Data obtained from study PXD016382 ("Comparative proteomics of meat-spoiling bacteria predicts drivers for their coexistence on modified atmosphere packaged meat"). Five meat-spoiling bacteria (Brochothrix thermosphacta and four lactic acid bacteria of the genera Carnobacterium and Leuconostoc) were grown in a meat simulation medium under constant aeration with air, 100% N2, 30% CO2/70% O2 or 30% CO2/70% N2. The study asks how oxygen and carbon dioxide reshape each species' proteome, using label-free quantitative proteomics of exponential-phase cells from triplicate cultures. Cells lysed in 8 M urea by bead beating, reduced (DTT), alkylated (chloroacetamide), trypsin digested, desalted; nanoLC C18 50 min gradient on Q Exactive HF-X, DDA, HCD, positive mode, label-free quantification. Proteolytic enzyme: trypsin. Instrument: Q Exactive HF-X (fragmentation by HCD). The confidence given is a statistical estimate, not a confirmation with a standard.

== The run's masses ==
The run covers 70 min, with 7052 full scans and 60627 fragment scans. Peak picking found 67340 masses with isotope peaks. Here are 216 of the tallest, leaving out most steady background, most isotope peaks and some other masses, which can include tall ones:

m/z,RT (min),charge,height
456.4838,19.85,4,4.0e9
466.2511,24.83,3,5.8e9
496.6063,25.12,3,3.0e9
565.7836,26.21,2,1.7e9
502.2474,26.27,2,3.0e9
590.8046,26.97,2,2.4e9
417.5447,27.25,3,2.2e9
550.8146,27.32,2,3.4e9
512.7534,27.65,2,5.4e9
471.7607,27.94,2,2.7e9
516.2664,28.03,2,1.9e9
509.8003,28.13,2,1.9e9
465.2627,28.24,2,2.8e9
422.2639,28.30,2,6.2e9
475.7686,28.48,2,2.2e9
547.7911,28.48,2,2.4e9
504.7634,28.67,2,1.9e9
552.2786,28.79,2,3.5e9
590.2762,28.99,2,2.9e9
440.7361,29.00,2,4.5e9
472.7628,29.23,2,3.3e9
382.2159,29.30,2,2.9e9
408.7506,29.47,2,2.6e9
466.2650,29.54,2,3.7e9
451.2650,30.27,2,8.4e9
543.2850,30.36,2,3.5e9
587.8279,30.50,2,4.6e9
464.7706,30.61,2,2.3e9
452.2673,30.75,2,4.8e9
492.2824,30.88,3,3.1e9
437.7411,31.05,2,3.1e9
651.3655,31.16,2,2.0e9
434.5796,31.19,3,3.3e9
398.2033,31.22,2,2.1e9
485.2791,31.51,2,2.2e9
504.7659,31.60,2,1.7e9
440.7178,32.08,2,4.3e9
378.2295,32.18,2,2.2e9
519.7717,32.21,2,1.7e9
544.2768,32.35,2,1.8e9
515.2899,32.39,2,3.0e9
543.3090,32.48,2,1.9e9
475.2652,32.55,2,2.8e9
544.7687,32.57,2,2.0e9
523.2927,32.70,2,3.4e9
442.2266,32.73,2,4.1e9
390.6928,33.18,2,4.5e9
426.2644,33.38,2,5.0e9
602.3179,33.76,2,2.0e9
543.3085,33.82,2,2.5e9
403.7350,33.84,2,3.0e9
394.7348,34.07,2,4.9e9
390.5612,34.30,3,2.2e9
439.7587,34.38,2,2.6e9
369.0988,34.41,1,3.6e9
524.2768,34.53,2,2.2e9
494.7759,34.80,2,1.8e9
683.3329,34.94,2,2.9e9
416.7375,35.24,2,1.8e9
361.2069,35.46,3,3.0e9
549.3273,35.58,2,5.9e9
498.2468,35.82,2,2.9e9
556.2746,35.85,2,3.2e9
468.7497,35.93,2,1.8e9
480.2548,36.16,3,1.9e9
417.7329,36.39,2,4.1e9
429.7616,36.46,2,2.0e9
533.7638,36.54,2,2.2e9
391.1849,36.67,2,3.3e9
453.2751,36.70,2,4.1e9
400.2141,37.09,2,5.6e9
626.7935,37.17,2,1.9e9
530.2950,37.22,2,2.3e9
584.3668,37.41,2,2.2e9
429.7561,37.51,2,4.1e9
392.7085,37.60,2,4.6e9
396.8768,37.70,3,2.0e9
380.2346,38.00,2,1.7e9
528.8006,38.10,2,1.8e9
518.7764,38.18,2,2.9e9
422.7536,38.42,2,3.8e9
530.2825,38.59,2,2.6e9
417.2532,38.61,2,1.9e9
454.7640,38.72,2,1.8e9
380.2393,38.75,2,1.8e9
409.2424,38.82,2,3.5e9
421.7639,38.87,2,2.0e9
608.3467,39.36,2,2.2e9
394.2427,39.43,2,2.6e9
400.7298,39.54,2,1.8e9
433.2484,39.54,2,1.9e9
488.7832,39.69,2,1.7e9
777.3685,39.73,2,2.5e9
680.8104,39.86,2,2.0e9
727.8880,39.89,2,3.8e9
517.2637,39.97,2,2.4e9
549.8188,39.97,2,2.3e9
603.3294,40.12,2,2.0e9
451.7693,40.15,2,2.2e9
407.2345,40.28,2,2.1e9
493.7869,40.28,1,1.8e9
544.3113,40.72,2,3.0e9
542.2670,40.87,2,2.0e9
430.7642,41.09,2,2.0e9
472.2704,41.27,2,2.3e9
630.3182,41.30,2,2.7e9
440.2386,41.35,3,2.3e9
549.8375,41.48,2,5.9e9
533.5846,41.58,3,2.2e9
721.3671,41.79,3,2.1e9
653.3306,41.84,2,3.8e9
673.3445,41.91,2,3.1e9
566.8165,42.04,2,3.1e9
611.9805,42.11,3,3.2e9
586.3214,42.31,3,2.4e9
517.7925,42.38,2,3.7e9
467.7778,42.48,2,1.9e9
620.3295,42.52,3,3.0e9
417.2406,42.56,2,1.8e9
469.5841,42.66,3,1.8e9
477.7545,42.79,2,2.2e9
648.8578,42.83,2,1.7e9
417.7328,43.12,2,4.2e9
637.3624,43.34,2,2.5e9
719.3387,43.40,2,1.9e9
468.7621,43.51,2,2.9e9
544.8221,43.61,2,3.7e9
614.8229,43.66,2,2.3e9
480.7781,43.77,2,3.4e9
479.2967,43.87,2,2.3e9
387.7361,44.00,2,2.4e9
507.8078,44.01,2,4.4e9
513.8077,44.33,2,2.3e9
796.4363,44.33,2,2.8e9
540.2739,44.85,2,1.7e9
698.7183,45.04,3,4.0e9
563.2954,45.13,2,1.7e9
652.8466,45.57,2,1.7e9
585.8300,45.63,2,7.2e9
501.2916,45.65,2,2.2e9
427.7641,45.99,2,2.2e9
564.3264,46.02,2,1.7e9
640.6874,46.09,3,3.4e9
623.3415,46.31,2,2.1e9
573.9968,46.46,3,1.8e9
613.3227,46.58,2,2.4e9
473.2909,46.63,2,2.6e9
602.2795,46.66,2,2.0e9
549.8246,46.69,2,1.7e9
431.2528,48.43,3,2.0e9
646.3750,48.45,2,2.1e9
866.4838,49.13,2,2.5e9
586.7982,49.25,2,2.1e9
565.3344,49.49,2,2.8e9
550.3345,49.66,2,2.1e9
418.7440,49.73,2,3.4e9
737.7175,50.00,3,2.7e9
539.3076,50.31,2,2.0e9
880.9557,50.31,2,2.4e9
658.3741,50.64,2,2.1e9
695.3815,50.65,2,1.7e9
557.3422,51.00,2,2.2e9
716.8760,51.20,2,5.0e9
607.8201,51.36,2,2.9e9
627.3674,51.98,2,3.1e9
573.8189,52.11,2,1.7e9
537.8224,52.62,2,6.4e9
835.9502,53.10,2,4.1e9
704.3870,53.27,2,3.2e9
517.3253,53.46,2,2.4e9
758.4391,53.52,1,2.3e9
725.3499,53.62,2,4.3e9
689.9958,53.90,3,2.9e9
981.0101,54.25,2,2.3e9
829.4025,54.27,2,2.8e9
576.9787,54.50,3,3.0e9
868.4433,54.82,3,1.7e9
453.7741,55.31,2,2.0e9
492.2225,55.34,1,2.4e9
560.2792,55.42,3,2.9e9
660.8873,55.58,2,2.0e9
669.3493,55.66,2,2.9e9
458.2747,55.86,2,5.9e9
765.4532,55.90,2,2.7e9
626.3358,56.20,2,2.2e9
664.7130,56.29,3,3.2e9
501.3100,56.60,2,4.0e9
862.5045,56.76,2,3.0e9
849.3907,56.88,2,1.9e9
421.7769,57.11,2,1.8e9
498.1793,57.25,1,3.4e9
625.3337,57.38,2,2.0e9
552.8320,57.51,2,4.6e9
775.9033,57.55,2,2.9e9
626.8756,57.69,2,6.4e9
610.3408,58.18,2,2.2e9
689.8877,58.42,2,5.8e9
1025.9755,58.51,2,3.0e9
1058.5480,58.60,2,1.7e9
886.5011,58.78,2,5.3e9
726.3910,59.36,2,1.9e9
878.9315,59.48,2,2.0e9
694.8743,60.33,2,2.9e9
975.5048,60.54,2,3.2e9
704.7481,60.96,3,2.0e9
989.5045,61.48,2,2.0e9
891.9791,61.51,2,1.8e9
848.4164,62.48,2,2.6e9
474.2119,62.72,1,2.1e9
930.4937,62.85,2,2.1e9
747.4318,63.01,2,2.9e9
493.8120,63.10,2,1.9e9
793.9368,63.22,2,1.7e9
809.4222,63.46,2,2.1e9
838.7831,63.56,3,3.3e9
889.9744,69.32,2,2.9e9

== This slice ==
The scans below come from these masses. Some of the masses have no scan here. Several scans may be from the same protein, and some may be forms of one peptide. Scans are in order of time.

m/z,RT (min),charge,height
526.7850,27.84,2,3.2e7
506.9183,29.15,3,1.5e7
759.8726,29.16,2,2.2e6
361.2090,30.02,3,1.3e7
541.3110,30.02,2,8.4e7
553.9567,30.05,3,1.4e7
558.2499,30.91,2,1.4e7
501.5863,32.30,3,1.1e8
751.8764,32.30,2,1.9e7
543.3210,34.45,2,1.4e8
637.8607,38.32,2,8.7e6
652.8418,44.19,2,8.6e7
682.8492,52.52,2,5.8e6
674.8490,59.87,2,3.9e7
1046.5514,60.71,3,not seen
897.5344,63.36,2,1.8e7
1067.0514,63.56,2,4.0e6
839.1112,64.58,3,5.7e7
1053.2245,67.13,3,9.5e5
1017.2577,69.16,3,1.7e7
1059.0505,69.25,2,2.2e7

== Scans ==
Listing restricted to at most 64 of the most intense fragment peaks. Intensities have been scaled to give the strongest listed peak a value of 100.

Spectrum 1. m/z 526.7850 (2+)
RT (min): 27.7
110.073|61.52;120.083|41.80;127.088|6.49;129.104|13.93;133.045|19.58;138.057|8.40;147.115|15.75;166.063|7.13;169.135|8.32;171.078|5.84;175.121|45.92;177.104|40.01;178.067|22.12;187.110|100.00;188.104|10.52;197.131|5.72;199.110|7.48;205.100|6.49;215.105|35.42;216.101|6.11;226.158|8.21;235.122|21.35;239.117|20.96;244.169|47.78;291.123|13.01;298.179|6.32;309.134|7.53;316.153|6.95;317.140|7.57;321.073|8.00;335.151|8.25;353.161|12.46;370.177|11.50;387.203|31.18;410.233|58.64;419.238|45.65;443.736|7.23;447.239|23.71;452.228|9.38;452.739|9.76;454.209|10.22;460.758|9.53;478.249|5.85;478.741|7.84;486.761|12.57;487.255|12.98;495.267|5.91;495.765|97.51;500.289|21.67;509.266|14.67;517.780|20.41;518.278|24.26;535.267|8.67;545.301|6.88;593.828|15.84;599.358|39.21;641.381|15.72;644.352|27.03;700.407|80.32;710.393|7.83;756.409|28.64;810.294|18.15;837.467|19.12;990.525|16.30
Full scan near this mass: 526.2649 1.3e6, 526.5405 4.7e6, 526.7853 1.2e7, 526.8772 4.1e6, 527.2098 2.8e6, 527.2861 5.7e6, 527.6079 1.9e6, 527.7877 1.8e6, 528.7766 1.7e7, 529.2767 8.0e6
Proposed peptides: {"NTHTVIPDR": "99%"}
Interpreted peaks: imm. H 110.073, y1 175.121, a2 188.104, b2 216.101, b3-H2O 335.151, b3 353.161, y3-NH3 370.177, y3 387.203, y7-H2O++ 410.233, y7++ 419.238, b4 454.209, y8-H2O++ 460.758, y4 500.289, precursor-H2O++ 517.780, precursor-H2O++ 13C 518.278, b5-H2O 535.267, y5 599.358, y6 700.407, y7 837.467

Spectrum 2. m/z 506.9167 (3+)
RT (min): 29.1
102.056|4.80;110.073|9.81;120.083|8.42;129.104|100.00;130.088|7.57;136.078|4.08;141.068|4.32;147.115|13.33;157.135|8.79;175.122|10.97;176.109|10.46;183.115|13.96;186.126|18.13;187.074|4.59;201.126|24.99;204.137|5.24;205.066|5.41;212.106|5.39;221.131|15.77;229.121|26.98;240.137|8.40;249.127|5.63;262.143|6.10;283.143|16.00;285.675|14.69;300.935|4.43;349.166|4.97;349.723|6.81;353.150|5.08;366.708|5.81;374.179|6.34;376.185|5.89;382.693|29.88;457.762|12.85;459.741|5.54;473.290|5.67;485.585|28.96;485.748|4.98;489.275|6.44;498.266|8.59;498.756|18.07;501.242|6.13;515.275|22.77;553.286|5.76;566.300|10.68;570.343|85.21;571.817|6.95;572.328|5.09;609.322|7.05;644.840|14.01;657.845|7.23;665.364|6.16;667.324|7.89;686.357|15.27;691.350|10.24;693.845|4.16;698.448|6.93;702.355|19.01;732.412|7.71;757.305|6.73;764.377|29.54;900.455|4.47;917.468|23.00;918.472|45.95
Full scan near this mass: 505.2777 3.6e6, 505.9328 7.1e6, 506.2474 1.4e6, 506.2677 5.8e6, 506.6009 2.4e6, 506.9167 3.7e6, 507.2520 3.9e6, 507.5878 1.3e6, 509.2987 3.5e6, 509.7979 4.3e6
Proposed peptides: {"M[Oxidation]GGDIDSEKPGQIR": "99%"}
Interpreted peaks: imm. E 102.056, b2-CH4SO 141.068, y1 175.122, b2 205.066, int(PGQ) 283.143, y5++ 285.675, y6++ 349.723, y8++ 457.762, y4 473.290, precursor-CH4SO+++ 485.585, precursor-NH3+++ 501.242, y9++ 515.275, y5 570.343, y10++ 571.817, y12++ 657.845, y13++ 686.357, y6 698.448, b8-CH4SO 757.305

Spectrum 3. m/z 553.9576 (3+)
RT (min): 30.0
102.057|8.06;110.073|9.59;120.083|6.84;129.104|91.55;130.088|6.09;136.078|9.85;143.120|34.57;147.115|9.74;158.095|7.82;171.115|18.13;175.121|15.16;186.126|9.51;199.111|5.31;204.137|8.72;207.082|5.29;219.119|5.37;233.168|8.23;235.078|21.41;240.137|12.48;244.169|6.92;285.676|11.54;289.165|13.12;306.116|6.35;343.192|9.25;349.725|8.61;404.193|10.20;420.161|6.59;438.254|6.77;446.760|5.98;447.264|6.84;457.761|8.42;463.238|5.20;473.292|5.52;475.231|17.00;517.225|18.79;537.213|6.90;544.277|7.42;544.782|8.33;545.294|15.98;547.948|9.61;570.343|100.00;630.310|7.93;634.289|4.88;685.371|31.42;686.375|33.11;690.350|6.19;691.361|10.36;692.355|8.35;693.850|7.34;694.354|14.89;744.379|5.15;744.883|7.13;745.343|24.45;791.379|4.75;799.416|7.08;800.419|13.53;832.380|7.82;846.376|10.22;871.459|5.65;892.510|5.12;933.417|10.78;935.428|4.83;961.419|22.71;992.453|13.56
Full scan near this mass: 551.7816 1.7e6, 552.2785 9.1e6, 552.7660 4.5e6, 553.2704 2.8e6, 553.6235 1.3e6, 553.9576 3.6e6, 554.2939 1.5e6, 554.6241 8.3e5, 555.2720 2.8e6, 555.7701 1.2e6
Proposed peptides: {"RMGGDIDSEKPGQIR via the M+1 peak": "99%"}
Interpreted peaks: imm. E 102.057, y1-NH3 158.095, y1 175.121, y5++ 285.676, y6++ 349.725, y8++ 457.761, y4 473.292, b5 517.225, precursor-NH3+++ 547.948, y5 570.343, b6 630.310, b7 745.343, b8 832.380, a9 933.417, b9 961.419

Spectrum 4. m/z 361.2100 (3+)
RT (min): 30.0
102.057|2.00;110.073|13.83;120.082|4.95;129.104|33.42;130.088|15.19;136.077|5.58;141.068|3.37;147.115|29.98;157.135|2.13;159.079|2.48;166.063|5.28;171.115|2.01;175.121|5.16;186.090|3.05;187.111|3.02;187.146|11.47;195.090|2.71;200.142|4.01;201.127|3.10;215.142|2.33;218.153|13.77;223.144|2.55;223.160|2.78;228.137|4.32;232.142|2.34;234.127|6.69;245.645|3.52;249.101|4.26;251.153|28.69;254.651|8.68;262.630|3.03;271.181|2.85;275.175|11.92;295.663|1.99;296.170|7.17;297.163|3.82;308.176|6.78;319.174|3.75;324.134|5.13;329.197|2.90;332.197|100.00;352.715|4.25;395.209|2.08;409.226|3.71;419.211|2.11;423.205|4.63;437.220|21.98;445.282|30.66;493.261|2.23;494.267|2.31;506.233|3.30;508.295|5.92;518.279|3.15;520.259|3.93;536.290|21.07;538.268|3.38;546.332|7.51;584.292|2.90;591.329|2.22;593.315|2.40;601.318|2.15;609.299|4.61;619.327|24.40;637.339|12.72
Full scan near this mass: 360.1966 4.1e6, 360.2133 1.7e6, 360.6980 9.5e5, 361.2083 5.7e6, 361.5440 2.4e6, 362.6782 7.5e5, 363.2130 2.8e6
Proposed peptides: {"LHGEVTIGGAK": "99%"}
Interpreted peaks: imm. E 102.057, imm. H 110.073, y1-H2O 129.104, y1-NH3 130.088, y1 147.115, int(IG) 171.115, int(GGA) 186.090, int(TI-CO) 187.146, int(HG) 195.090, y2-H2O 200.142, y2-NH3 201.127, int(TI) 215.142, y2 218.153, y5++ 223.144, a2 223.160, int(IGG) 228.137, b2 251.153, y3 275.175, b3 308.176, b6++ 319.174, int(HGE) 324.134, y4 332.197, a4 409.226, b4-H2O 419.211, int(HGEV) 423.205, b4 437.220, y5 445.282, a5 508.295, b5-H2O 518.279, b5 536.290, y6 546.332, b6-H2O 619.327, b6 637.339

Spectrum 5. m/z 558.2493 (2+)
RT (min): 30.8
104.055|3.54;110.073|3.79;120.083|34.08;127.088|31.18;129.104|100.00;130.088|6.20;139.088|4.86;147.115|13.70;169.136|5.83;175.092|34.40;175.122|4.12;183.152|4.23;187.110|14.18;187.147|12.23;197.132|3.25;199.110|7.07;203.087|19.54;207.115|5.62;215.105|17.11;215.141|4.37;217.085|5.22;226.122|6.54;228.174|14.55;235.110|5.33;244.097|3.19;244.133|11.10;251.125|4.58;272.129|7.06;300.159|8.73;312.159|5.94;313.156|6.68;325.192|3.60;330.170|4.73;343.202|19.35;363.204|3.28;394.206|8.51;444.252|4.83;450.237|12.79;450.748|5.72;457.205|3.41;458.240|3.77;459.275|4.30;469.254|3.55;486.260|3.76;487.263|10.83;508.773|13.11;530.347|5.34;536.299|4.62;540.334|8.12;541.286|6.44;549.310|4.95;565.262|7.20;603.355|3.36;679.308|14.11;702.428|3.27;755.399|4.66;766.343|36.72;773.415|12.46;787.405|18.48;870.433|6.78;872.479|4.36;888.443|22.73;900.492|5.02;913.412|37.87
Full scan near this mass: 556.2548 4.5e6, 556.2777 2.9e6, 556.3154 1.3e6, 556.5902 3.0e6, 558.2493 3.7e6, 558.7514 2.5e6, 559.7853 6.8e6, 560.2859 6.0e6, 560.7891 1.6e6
Proposed peptides: {"AMFSNDSSTR": "99%"}
Interpreted peaks: imm. M 104.055, imm. F 120.083, a2 175.092, y1 175.122, b2 203.087, y3 363.204, y4 450.237, y5 565.262, y6 679.308, y7 766.343, y8 913.412

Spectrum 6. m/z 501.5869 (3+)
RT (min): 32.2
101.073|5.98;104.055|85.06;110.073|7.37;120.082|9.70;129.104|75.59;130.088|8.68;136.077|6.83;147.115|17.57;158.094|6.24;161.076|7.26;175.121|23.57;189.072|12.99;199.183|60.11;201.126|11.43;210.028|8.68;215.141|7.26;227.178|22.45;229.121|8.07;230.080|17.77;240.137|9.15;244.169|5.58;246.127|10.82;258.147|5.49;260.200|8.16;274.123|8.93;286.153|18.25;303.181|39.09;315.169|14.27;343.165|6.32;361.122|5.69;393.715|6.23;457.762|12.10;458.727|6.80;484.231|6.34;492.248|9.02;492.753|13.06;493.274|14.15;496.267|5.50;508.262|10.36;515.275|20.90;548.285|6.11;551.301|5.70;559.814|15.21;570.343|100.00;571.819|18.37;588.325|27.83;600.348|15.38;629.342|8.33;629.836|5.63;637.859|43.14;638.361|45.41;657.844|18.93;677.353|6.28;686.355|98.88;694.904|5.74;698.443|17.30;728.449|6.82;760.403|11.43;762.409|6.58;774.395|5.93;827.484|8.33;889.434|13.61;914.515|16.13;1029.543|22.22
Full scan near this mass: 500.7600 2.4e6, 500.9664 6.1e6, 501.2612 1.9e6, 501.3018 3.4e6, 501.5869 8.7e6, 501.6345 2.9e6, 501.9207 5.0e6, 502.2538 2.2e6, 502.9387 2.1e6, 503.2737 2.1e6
Compared with scan 2, this peptide measures about 15.99 Da lighter. Recurring here: scan 2's y1, y5, y6, y8++, y9++, y10++, y12++ and y13++. Moved by the same mass: scan 2's b2 to 189.072.
Proposed peptides: {"MGGDIDSEKPGQIR": "98%"}
Interpreted peaks: imm. Q 101.073, imm. M 104.055, y1-NH3 158.094, a2 161.076, y1 175.121, b2 189.072, int(DI-CO) 201.126, int(DI) 229.121, int(GGD) 230.080, int(EK-H2O) 240.137, int(EK) 258.147, int(GGDI) 343.165, b4 361.122, y8++ 457.762, y9++ 515.275, y5 570.343, y10++ 571.819, y12++ 657.844, y13-H2O++ 677.353, y13++ 686.355, y6 698.443, y7 827.484, y8 914.515, y9 1029.543

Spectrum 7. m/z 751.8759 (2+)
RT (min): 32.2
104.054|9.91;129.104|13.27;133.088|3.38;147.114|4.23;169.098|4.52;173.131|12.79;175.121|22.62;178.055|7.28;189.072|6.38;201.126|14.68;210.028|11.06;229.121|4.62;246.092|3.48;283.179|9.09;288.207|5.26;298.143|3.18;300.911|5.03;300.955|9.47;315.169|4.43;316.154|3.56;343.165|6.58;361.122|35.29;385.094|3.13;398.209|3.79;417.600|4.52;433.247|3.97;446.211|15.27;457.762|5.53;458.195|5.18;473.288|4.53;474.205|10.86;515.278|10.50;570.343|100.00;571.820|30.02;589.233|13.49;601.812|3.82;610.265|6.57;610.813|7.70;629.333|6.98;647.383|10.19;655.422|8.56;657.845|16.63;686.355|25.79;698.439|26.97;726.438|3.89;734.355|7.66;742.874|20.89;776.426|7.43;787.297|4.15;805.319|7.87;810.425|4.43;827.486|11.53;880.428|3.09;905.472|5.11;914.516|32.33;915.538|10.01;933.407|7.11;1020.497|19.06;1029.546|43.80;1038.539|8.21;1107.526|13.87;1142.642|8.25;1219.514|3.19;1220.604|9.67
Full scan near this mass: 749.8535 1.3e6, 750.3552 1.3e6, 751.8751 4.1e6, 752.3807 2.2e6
The same neutral mass as scan 6, in a different charge state and at about the same time. Shared peaks include that scan's y7, y8, y8++, y9, y9++, y10++, y12++ and y13++.
Proposed peptides: {"MGGDIDSEKPGQIR": "99%"}
Interpreted peaks: imm. M 104.054, y1 175.121, b2 189.072, int(DI-CO) 201.126, int(DI) 229.121, b3 246.092, int(KPG) 283.179, y2 288.207, int(IDS-H2O) 298.143, int(IDS) 316.154, int(GGDI) 343.165, b4 361.122, a5 446.211, y8++ 457.762, y4 473.288, b5 474.205, y9++ 515.278, y5 570.343, y10++ 571.820, b6 589.233, y11++ 629.333, y12++ 657.845, y13++ 686.355, y6 698.439, precursor-H2O++ 742.874, b8-H2O 787.297, b8 805.319, y7 827.486, y8 914.516, b9 933.407, y9 1029.546, y10 1142.642

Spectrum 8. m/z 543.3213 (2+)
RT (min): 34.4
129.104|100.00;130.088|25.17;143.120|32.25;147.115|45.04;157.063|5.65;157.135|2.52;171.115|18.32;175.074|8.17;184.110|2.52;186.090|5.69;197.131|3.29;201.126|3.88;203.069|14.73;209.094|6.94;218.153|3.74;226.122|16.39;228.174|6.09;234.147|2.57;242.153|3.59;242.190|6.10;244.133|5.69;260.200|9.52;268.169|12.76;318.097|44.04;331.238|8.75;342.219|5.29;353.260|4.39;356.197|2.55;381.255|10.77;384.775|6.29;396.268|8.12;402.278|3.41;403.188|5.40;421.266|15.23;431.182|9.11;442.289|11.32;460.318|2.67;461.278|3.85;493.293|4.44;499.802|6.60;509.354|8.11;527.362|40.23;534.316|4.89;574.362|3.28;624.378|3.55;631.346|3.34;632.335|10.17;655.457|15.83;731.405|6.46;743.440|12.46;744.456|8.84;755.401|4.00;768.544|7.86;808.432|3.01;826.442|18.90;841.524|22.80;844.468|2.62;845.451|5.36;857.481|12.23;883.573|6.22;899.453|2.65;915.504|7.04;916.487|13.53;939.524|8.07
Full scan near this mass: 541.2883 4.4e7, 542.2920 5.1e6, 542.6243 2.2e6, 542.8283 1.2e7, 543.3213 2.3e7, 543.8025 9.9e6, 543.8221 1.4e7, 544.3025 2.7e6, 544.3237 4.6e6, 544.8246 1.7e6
Proposed peptides: {"SDDLKPVAIK": "99%"}
Interpreted peaks: y1-H2O 129.104, y1-NH3 130.088, y1 147.115, a2 175.074, int(PV) 197.131, b2 203.069, y2-H2O 242.190, y2 260.200, int(PVA) 268.169, b3 318.097, y3 331.238, int(PVAI) 381.255, y7++ 384.775, int(KPVA) 396.268, a4 403.188, b4 431.182, y8++ 442.289, y9++ 499.802, y5 527.362, precursor-H2O++ 534.316, y6 655.457, b7 755.401, y7 768.544, b8-H2O 808.432, b8 826.442, y8 883.573, b9 939.524
Further peaks fit a co-eluting peptide: AVANVNDAIAK [z=2] - b2 171.115, y2 218.153, b3 242.153, b4 356.197, y4 402.278, y6 631.346, y8 844.468, y9 915.504

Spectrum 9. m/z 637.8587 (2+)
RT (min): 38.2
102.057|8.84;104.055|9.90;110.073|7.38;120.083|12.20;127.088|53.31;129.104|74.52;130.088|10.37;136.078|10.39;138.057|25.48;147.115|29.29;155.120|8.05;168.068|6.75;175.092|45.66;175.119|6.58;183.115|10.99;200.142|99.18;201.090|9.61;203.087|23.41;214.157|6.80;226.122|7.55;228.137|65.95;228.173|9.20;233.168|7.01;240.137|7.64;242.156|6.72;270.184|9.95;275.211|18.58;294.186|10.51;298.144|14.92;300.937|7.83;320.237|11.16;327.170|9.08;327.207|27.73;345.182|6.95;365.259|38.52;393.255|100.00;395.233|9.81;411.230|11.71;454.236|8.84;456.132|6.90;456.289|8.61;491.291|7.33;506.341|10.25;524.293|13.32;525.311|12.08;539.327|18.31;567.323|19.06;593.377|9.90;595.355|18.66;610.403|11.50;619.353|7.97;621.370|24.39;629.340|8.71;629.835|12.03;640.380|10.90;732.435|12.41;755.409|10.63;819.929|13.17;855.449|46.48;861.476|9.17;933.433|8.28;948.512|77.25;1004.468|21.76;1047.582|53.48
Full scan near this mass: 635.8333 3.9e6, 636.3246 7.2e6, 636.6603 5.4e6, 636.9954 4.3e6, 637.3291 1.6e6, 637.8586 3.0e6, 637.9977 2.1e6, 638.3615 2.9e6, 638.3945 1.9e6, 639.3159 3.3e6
Proposed peptides: {"NLVSELQSEKK": "50%", "NLVSEIQSEKK": "50%"}
Interpreted peaks, taking the likeliest candidate: imm. E 102.057, y1-H2O 129.104, y1-NH3 130.088, y1 147.115, a2 200.142, b2 228.137, y2 275.211, int(SEK-H2O) 327.170, b3 327.207, int(SEK) 345.182, y4 491.291, y9++ 524.293, y5 619.353, precursor-NH3++ 629.340, y6 732.435, y7 861.476, y8 948.512, y9 1047.582

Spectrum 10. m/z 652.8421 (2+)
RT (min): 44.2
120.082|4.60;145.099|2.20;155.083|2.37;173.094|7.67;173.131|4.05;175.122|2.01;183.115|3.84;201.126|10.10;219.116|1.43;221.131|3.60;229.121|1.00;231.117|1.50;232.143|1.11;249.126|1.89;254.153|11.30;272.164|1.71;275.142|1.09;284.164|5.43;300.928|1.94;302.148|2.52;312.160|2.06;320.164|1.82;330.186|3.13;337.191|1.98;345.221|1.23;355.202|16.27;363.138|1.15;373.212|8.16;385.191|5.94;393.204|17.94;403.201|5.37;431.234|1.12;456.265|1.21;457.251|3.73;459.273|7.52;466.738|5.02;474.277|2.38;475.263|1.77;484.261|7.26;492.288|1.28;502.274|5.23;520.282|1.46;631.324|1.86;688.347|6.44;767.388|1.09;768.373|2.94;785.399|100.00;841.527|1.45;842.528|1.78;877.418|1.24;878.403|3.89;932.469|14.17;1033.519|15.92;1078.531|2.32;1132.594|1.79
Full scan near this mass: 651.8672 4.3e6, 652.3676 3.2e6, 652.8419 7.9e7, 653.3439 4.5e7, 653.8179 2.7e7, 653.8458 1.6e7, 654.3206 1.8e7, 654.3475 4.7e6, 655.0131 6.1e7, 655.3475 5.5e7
Proposed peptides: {"ATVTFPGGDNLGR": "99%"}
Interpreted peaks: imm. F 120.082, a2 145.099, b2-H2O 155.083, b2 173.094, int(TV-CO) 173.131, y1 175.122, int(TV-H2O) 183.115, int(TV) 201.126, int(TF-CO) 221.131, int(TF-H2O) 231.117, y2 232.143, int(TF) 249.126, b3-H2O 254.153, b3 272.164, b4-H2O 355.202, b4 373.212, y8++ 393.204, int(TFPG) 403.201, y4 459.273, y9++ 466.738, a5 492.288, b5-H2O 502.274, b5 520.282, y6 631.324, y7 688.347, y8-H2O 767.388, y8-NH3 768.373, y8 785.399, y9 932.469, y10 1033.519, y11 1132.594

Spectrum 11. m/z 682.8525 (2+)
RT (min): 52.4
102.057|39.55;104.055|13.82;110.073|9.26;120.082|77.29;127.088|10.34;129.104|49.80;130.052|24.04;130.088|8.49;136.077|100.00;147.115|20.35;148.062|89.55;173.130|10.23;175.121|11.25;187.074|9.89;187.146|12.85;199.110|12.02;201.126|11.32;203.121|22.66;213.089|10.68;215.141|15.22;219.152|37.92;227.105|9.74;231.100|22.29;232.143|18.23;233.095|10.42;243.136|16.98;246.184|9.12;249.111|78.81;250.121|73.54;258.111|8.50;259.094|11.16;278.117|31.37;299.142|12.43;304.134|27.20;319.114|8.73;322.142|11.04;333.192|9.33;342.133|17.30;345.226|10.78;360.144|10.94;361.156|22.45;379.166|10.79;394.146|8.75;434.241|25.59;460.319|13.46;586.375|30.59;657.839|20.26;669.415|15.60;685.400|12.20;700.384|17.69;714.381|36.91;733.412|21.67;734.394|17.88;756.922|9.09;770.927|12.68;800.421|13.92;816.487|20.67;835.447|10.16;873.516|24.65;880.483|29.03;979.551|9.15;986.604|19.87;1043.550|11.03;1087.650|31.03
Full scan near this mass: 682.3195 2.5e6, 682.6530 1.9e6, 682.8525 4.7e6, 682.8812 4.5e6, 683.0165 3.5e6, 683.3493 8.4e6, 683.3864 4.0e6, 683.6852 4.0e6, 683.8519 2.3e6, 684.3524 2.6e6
Proposed peptides: {"ASYYFM[Oxidation]GALLGR": "90%"}
Interpreted peaks: imm. M 104.055, imm. F 120.082, imm. Y 136.077, y1 175.121, y2 232.143, b3-H2O 304.134, b3 322.142, y3 345.226, y6 586.375, y7-CH4SO 669.415, y7 733.412, y8-CH4SO 816.487, y8 880.483, y9-CH4SO 979.551, y9 1043.550
Further peaks fit a co-eluting peptide: NYTLNEAVTLVK [z=2] - y1 147.115, y2 246.184, b2 278.117, b3 379.166, y4 460.319, y8 873.516, y9 986.604, y10 1087.650

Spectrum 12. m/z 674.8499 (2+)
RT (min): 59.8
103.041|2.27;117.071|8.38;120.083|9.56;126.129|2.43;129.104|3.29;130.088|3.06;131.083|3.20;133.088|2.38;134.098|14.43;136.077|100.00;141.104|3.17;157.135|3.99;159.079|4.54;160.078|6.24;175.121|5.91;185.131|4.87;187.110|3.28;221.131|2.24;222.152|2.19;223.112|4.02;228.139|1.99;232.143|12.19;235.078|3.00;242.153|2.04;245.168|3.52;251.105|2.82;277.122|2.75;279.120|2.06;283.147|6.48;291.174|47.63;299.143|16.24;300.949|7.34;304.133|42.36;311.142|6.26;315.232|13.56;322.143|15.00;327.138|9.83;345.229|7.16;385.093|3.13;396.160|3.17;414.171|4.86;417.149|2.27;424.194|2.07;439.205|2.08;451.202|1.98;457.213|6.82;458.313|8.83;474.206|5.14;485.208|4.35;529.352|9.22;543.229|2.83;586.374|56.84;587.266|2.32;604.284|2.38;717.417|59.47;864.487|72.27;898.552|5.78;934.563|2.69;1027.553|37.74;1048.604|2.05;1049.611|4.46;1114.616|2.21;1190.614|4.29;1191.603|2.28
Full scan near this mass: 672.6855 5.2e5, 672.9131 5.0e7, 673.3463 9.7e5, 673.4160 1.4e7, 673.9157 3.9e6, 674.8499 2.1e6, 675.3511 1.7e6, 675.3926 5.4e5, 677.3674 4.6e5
Compared with scan 11, the neutral mass is about 16.01 Da lighter. Recurring here: scan 11's b3, y1, y2, y3 and y6. Shifted by that mass: scan 11's y7 to 717.417, y8 to 864.487, y9 to 1027.553.
Proposed peptides: {"ASYYFMGALLGR": "99%"}
Interpreted peaks: imm. F 120.083, a2 131.083, imm. Y 136.077, int(AL-CO) 157.135, b2 159.079, y1 175.121, int(AL) 185.131, int(SY-CO) 223.112, y2 232.143, int(GAL) 242.153, int(SY) 251.105, int(FM) 279.120, int(YF-CO) 283.147, int(YY-CO) 299.143, b3-H2O 304.133, int(YF) 311.142, b3 322.143, int(YY) 327.138, y3 345.229, int(SYY-H2O) 396.160, int(SYY) 414.171, a4 457.213, y4 458.313, int(YYF) 474.206, b4 485.208, y5 529.352, y6 586.374, y7 717.417, y8 864.487, y9 1027.553, y10 1190.614

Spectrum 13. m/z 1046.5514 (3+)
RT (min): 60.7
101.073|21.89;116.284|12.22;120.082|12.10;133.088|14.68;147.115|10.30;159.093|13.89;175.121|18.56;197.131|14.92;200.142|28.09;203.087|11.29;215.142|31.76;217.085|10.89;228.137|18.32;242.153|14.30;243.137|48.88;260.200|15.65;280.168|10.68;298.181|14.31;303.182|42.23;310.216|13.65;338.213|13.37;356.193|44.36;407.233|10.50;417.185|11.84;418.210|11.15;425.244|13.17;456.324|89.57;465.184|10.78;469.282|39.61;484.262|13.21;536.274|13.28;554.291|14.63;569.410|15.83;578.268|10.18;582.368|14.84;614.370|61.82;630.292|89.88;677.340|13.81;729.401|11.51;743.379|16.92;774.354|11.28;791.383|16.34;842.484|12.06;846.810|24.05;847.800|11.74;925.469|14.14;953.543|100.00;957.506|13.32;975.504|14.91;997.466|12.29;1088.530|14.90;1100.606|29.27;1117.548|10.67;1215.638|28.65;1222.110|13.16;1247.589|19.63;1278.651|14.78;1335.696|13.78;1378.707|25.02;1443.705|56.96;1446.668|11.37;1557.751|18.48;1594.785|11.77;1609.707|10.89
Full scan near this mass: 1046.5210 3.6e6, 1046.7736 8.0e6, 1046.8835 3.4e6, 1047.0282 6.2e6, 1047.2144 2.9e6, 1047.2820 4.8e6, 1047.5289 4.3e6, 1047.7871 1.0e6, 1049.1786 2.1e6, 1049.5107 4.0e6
Proposed peptides: {"NLQLILNAM[Oxidation]NVHSVFAN[Deamidated]GNLDIDPTQIR": "45%", "NLQLILN[Deamidated]AM[Oxidation]NVHSVFANGNLDIDPTQIR": "15%", "NLQLILNAM[Oxidation]N[Deamidated]VHSVFANGNLDIDPTQIR": "15%", "NLQLILNAM[Oxidation]NVHSVFANGN[Deamidated]LDIDPTQIR": "10%", "none of these": "15%"}
Interpreted peaks, taking the likeliest candidate: imm. Q 101.073, imm. F 120.082, y1 175.121, a2 200.142, b2 228.137, b4 469.282, b5 582.368, y5 614.370, y6 729.401, y7 842.484, y8 957.506, y22++ 1222.110, y23++ 1278.651

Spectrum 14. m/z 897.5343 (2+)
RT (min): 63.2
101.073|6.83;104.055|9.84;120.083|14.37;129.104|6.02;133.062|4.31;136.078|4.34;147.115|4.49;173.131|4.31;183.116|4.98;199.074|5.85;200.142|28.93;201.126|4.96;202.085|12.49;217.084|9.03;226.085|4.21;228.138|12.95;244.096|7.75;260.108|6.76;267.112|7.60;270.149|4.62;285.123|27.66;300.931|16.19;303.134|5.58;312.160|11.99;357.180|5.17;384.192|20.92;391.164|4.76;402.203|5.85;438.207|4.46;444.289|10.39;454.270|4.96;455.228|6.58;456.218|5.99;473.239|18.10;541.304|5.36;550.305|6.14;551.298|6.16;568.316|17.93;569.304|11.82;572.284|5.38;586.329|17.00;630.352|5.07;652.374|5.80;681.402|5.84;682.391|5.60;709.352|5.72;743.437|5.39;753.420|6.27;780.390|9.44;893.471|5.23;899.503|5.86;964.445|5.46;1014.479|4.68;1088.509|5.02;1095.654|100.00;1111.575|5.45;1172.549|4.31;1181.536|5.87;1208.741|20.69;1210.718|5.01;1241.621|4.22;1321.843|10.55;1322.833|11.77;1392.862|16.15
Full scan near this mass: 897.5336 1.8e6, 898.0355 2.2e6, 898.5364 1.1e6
Proposed peptides: {"NSTVALIPAAILADTPVK": "99%"}
Interpreted peaks: y1-H2O 129.104, y1 147.115, int(TV-CO) 173.131, int(TV-H2O) 183.116, int(DT-H2O) 199.074, int(TV) 201.126, b2 202.085, int(DT) 217.084, b3-H2O 285.123, b3 303.134, b4-H2O 384.192, b4 402.203, y4 444.289, b5-H2O 455.228, b5-NH3 456.218, b5 473.239, y5-H2O 541.304, b6-H2O 568.316, b6-NH3 569.304, b6 586.329, y6 630.352, b7-H2O 681.402, b7-NH3 682.391, y7 743.437, y11 1095.654, y12 1208.741, y14 1392.862

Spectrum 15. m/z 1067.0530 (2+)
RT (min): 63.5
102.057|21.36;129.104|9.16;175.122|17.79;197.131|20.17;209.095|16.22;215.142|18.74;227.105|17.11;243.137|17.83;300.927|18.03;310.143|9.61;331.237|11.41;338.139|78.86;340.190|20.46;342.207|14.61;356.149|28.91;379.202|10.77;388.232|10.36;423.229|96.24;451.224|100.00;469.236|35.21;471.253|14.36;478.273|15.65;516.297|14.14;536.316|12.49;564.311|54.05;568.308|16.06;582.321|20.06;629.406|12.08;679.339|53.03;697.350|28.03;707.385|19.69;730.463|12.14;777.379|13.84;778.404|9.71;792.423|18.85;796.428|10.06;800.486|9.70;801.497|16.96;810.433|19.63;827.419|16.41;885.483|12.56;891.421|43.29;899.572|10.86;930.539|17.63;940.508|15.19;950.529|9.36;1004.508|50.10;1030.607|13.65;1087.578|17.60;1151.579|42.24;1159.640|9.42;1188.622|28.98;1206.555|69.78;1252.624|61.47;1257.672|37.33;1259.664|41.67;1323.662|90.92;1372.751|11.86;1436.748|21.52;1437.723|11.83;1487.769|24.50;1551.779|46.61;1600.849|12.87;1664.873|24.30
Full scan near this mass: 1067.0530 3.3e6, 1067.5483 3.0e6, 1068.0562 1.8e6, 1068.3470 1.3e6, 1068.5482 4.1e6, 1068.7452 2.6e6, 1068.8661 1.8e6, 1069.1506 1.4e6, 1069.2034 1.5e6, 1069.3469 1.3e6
Proposed peptides: {"EPEIIDIATFLNNM[Oxidation]GANVR": "99%"}
Interpreted peaks: a1 102.057, y1 175.122, b2-H2O 209.095, int(EI-CO) 215.142, b2 227.105, int(EI) 243.137, b3-H2O 338.139, int(PEI) 340.190, int(IID) 342.207, b3 356.149, y3 388.232, b4-H2O 451.224, b4 469.236, int(EIID) 471.253, y5 516.297, b5-H2O 564.311, int(PEIID) 568.308, b5 582.321, b6-H2O 679.339, b6 697.350, y7 777.379, b7-H2O 792.423, b7 810.433, y8-CH4SO 827.419, y8 891.421, y9-CH4SO 940.508, y9 1004.508, y10-CH4SO 1087.578, y10 1151.579, y11-CH4SO 1188.622, y11 1252.624, y12-CH4SO 1259.664, y12 1323.662, y13-CH4SO 1372.751, y13 1436.748, y14 1551.779, y15 1664.873

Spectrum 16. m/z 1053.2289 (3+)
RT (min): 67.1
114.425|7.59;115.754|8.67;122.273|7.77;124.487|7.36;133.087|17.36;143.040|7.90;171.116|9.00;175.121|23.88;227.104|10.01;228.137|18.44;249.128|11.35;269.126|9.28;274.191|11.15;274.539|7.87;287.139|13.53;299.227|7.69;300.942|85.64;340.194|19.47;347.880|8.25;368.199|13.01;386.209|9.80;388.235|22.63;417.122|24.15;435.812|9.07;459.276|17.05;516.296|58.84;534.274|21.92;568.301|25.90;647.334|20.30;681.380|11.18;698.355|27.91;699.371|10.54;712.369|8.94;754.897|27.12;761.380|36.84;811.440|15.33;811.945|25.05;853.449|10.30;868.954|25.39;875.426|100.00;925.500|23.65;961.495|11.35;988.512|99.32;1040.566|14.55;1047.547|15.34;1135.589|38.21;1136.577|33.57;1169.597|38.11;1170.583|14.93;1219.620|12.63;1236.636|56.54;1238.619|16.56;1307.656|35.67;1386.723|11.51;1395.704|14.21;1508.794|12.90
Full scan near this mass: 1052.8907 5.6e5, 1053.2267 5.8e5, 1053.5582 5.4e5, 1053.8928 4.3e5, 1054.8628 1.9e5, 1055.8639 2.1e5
Proposed peptides: {"GQTVIENAAREPEIIDIATFLNNMGANVR via the M+1 peak": "99%"}
Interpreted peaks: y1 175.121, int(EP) 227.104, int(LN) 228.137, int(TF) 249.128, b3-H2O 269.126, y2 274.191, b3 287.139, int(PEI) 340.194, b4-H2O 368.199, b4 386.209, y3 388.235, y4 459.276, y5 516.296, y10++ 568.301, y6 647.334, b13++ 698.355, b14++ 754.897, y7 761.380, b15++ 811.440, b15++ 13C 811.945, b16++ 868.954, y8 875.426, b17++ 925.500, y9 988.512, b10 1040.566, y10 1135.589, b11 1169.597, y11 1236.636, y12 1307.656, b13 1395.704, b14 1508.794

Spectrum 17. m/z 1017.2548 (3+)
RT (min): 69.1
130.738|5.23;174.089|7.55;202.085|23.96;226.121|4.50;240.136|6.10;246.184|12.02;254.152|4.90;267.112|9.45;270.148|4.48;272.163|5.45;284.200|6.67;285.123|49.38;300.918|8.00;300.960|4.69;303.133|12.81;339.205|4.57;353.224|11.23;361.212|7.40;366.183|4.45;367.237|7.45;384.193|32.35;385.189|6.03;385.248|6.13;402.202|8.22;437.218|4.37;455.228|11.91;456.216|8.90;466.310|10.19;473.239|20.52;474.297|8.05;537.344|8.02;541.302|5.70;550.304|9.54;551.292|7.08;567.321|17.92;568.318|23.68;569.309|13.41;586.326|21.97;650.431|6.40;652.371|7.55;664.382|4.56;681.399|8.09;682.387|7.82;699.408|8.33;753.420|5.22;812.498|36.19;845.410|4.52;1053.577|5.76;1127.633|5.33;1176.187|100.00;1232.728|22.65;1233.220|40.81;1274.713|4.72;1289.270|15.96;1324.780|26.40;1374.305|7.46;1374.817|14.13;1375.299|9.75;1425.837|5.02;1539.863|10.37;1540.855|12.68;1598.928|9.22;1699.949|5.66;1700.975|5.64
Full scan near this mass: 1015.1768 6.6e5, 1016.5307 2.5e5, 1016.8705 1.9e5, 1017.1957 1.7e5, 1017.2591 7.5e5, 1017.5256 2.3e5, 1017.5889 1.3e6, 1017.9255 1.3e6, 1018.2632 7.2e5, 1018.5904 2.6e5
Compared with scan 14, this peptide measures about 1255.69 Da heavier. Shared peaks include that scan's b2, b3, b4, b5 and b6.
Proposed peptides: {"NSTVALIPAAILADTPVKFDTVPQILDVK": "99%"}
Interpreted peaks: a2 174.089, b2 202.085, int(PQ) 226.121, int(PAA) 240.136, y2 246.184, int(TVA-H2O) 254.152, int(TVA) 272.163, int(VAL) 284.200, b3-H2O 285.123, b3 303.133, int(PQI) 339.205, int(IPAA) 353.224, y3 361.212, b4-H2O 384.193, int(TVAL) 385.248, b4 402.202, b5-H2O 455.228, b5-NH3 456.216, int(PAAIL) 466.310, b5 473.239, y4 474.297, int(PAAILA) 537.344, int(PQILD) 567.321, b6-H2O 568.318, b6 586.326, b7-H2O 681.399, b7-NH3 682.387, b7 699.408, y7 812.498, y10 1127.633, y22++ 1176.187, y23++ 1232.728, y23++ 13C 1233.220, y11 1274.713, y24++ 1289.270, y25++ 1324.780, y26++ 1374.305, y26++ 13C 1374.817, y14 1598.928

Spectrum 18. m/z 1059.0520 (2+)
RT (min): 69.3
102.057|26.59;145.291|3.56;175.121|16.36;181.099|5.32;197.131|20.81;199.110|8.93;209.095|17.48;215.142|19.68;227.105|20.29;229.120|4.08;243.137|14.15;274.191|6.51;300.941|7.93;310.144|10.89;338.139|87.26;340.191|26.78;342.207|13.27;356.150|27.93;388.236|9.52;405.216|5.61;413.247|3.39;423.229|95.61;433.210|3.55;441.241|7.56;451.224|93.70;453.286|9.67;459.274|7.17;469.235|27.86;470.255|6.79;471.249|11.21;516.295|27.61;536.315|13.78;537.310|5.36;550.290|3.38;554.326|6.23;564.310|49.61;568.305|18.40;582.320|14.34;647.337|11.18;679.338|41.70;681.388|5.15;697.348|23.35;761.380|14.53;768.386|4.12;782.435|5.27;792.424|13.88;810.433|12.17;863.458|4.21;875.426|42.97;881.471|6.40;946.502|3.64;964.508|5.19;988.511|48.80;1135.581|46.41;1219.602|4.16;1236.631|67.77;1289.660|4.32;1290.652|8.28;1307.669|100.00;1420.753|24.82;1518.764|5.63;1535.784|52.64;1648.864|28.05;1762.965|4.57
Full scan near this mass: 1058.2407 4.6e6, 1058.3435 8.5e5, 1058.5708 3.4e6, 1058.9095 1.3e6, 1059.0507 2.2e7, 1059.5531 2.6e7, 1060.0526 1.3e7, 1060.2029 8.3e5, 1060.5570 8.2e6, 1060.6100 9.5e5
Relative to scan 15, the neutral mass is about 16.00 Da lighter. Recurring here: that scan's b3, b4, b5, b6, b7, y1, y3 and y5. Moved by the same mass: scan 15's y7 to 761.380, y8 to 875.426, y9 to 988.511, y10 to 1135.581, y11 to 1236.631.
Proposed peptides: {"EPEIIDIATFLNNMGANVR": "99%"}
Interpreted peaks: a1 102.057, y1 175.121, a2 199.110, b2-H2O 209.095, int(EI-CO) 215.142, b2 227.105, int(ID) 229.120, int(EI) 243.137, y2 274.191, b3-H2O 338.139, int(PEI) 340.191, int(IID) 342.207, b3 356.150, y3 388.236, int(IDIA) 413.247, a4 441.241, b4-H2O 451.224, y4 459.274, b4 469.235, int(EIID) 471.249, y5 516.295, a5 554.326, b5-H2O 564.310, int(PEIID) 568.305, b5 582.320, y6 647.337, b6-H2O 679.338, int(PEIIDI) 681.388, b6 697.348, y7 761.380, a7 782.435, b7-H2O 792.424, b7 810.433, b8-H2O 863.458, y8 875.426, b8 881.471, b9-H2O 964.508, y9 988.511, y10 1135.581, y11-NH3 1219.602, y11 1236.631, y12-H2O 1289.660, y12-NH3 1290.652, y12 1307.669, y13 1420.753, y14-NH3 1518.764, y14 1535.784, y15 1648.864

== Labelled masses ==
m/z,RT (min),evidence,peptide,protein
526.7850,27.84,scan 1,NTHTVIPDR,murA
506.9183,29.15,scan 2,M[Oxidation]GGDIDSEKPGQIR,murA
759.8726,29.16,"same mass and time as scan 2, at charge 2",M[Oxidation]GGDIDSEKPGQIR,murA
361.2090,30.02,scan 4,LHGEVTIGGAK,murA
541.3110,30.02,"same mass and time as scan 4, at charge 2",LHGEVTIGGAK,murA
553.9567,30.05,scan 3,RMGGDIDSEKPGQIR via the M+1 peak,murA
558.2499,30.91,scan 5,AMFSNDSSTR,Replication protein B (A0ABM9V8P6)
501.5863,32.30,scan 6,MGGDIDSEKPGQIR,murA
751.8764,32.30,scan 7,MGGDIDSEKPGQIR,murA
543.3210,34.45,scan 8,SDDLKPVAIK,murA
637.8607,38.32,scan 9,NLVSELQSEKK (I or L uncertain),Replication protein B (A0ABM9V8P6)
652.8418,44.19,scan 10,ATVTFPGGDNLGR,murA
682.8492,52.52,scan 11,ASYYFM[Oxidation]GALLGR,murA
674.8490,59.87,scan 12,ASYYFMGALLGR,murA
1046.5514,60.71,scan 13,NLQLILNAM[Oxidation]NVHSVFAN[Deamidated]GNLDIDPTQIR (site uncertain),murA
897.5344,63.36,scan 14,NSTVALIPAAILADTPVK,murA
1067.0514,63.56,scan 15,EPEIIDIATFLNNM[Oxidation]GANVR,murA
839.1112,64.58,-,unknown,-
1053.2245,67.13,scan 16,GQTVIENAAREPEIIDIATFLNNMGANVR via the M+1 peak,murA
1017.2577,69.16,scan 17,NSTVALIPAAILADTPVKFDTVPQILDVK,murA
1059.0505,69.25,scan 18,EPEIIDIATFLNNMGANVR,murA

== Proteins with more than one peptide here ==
- Scans 1, 2, 3, 4, 6, 7, 8, 10, 11, 12, 13, 14, 15, 16, 17 and 18: 12 peptides of UDP-N-acetylglucosamine 1-carboxyvinyltransferase (murA, A0AB35FXE7). These scans cover residues 12-79, 93-104, 108-120, 180-208, 227-235, 288-297 and 342-356 of its 428 residues.
- Scans 5 and 9: 2 peptides of Replication protein B (C122C_0757, A0ABM9V8P6). These scans cover residues 57-66 and 93-103 of its 129 residues.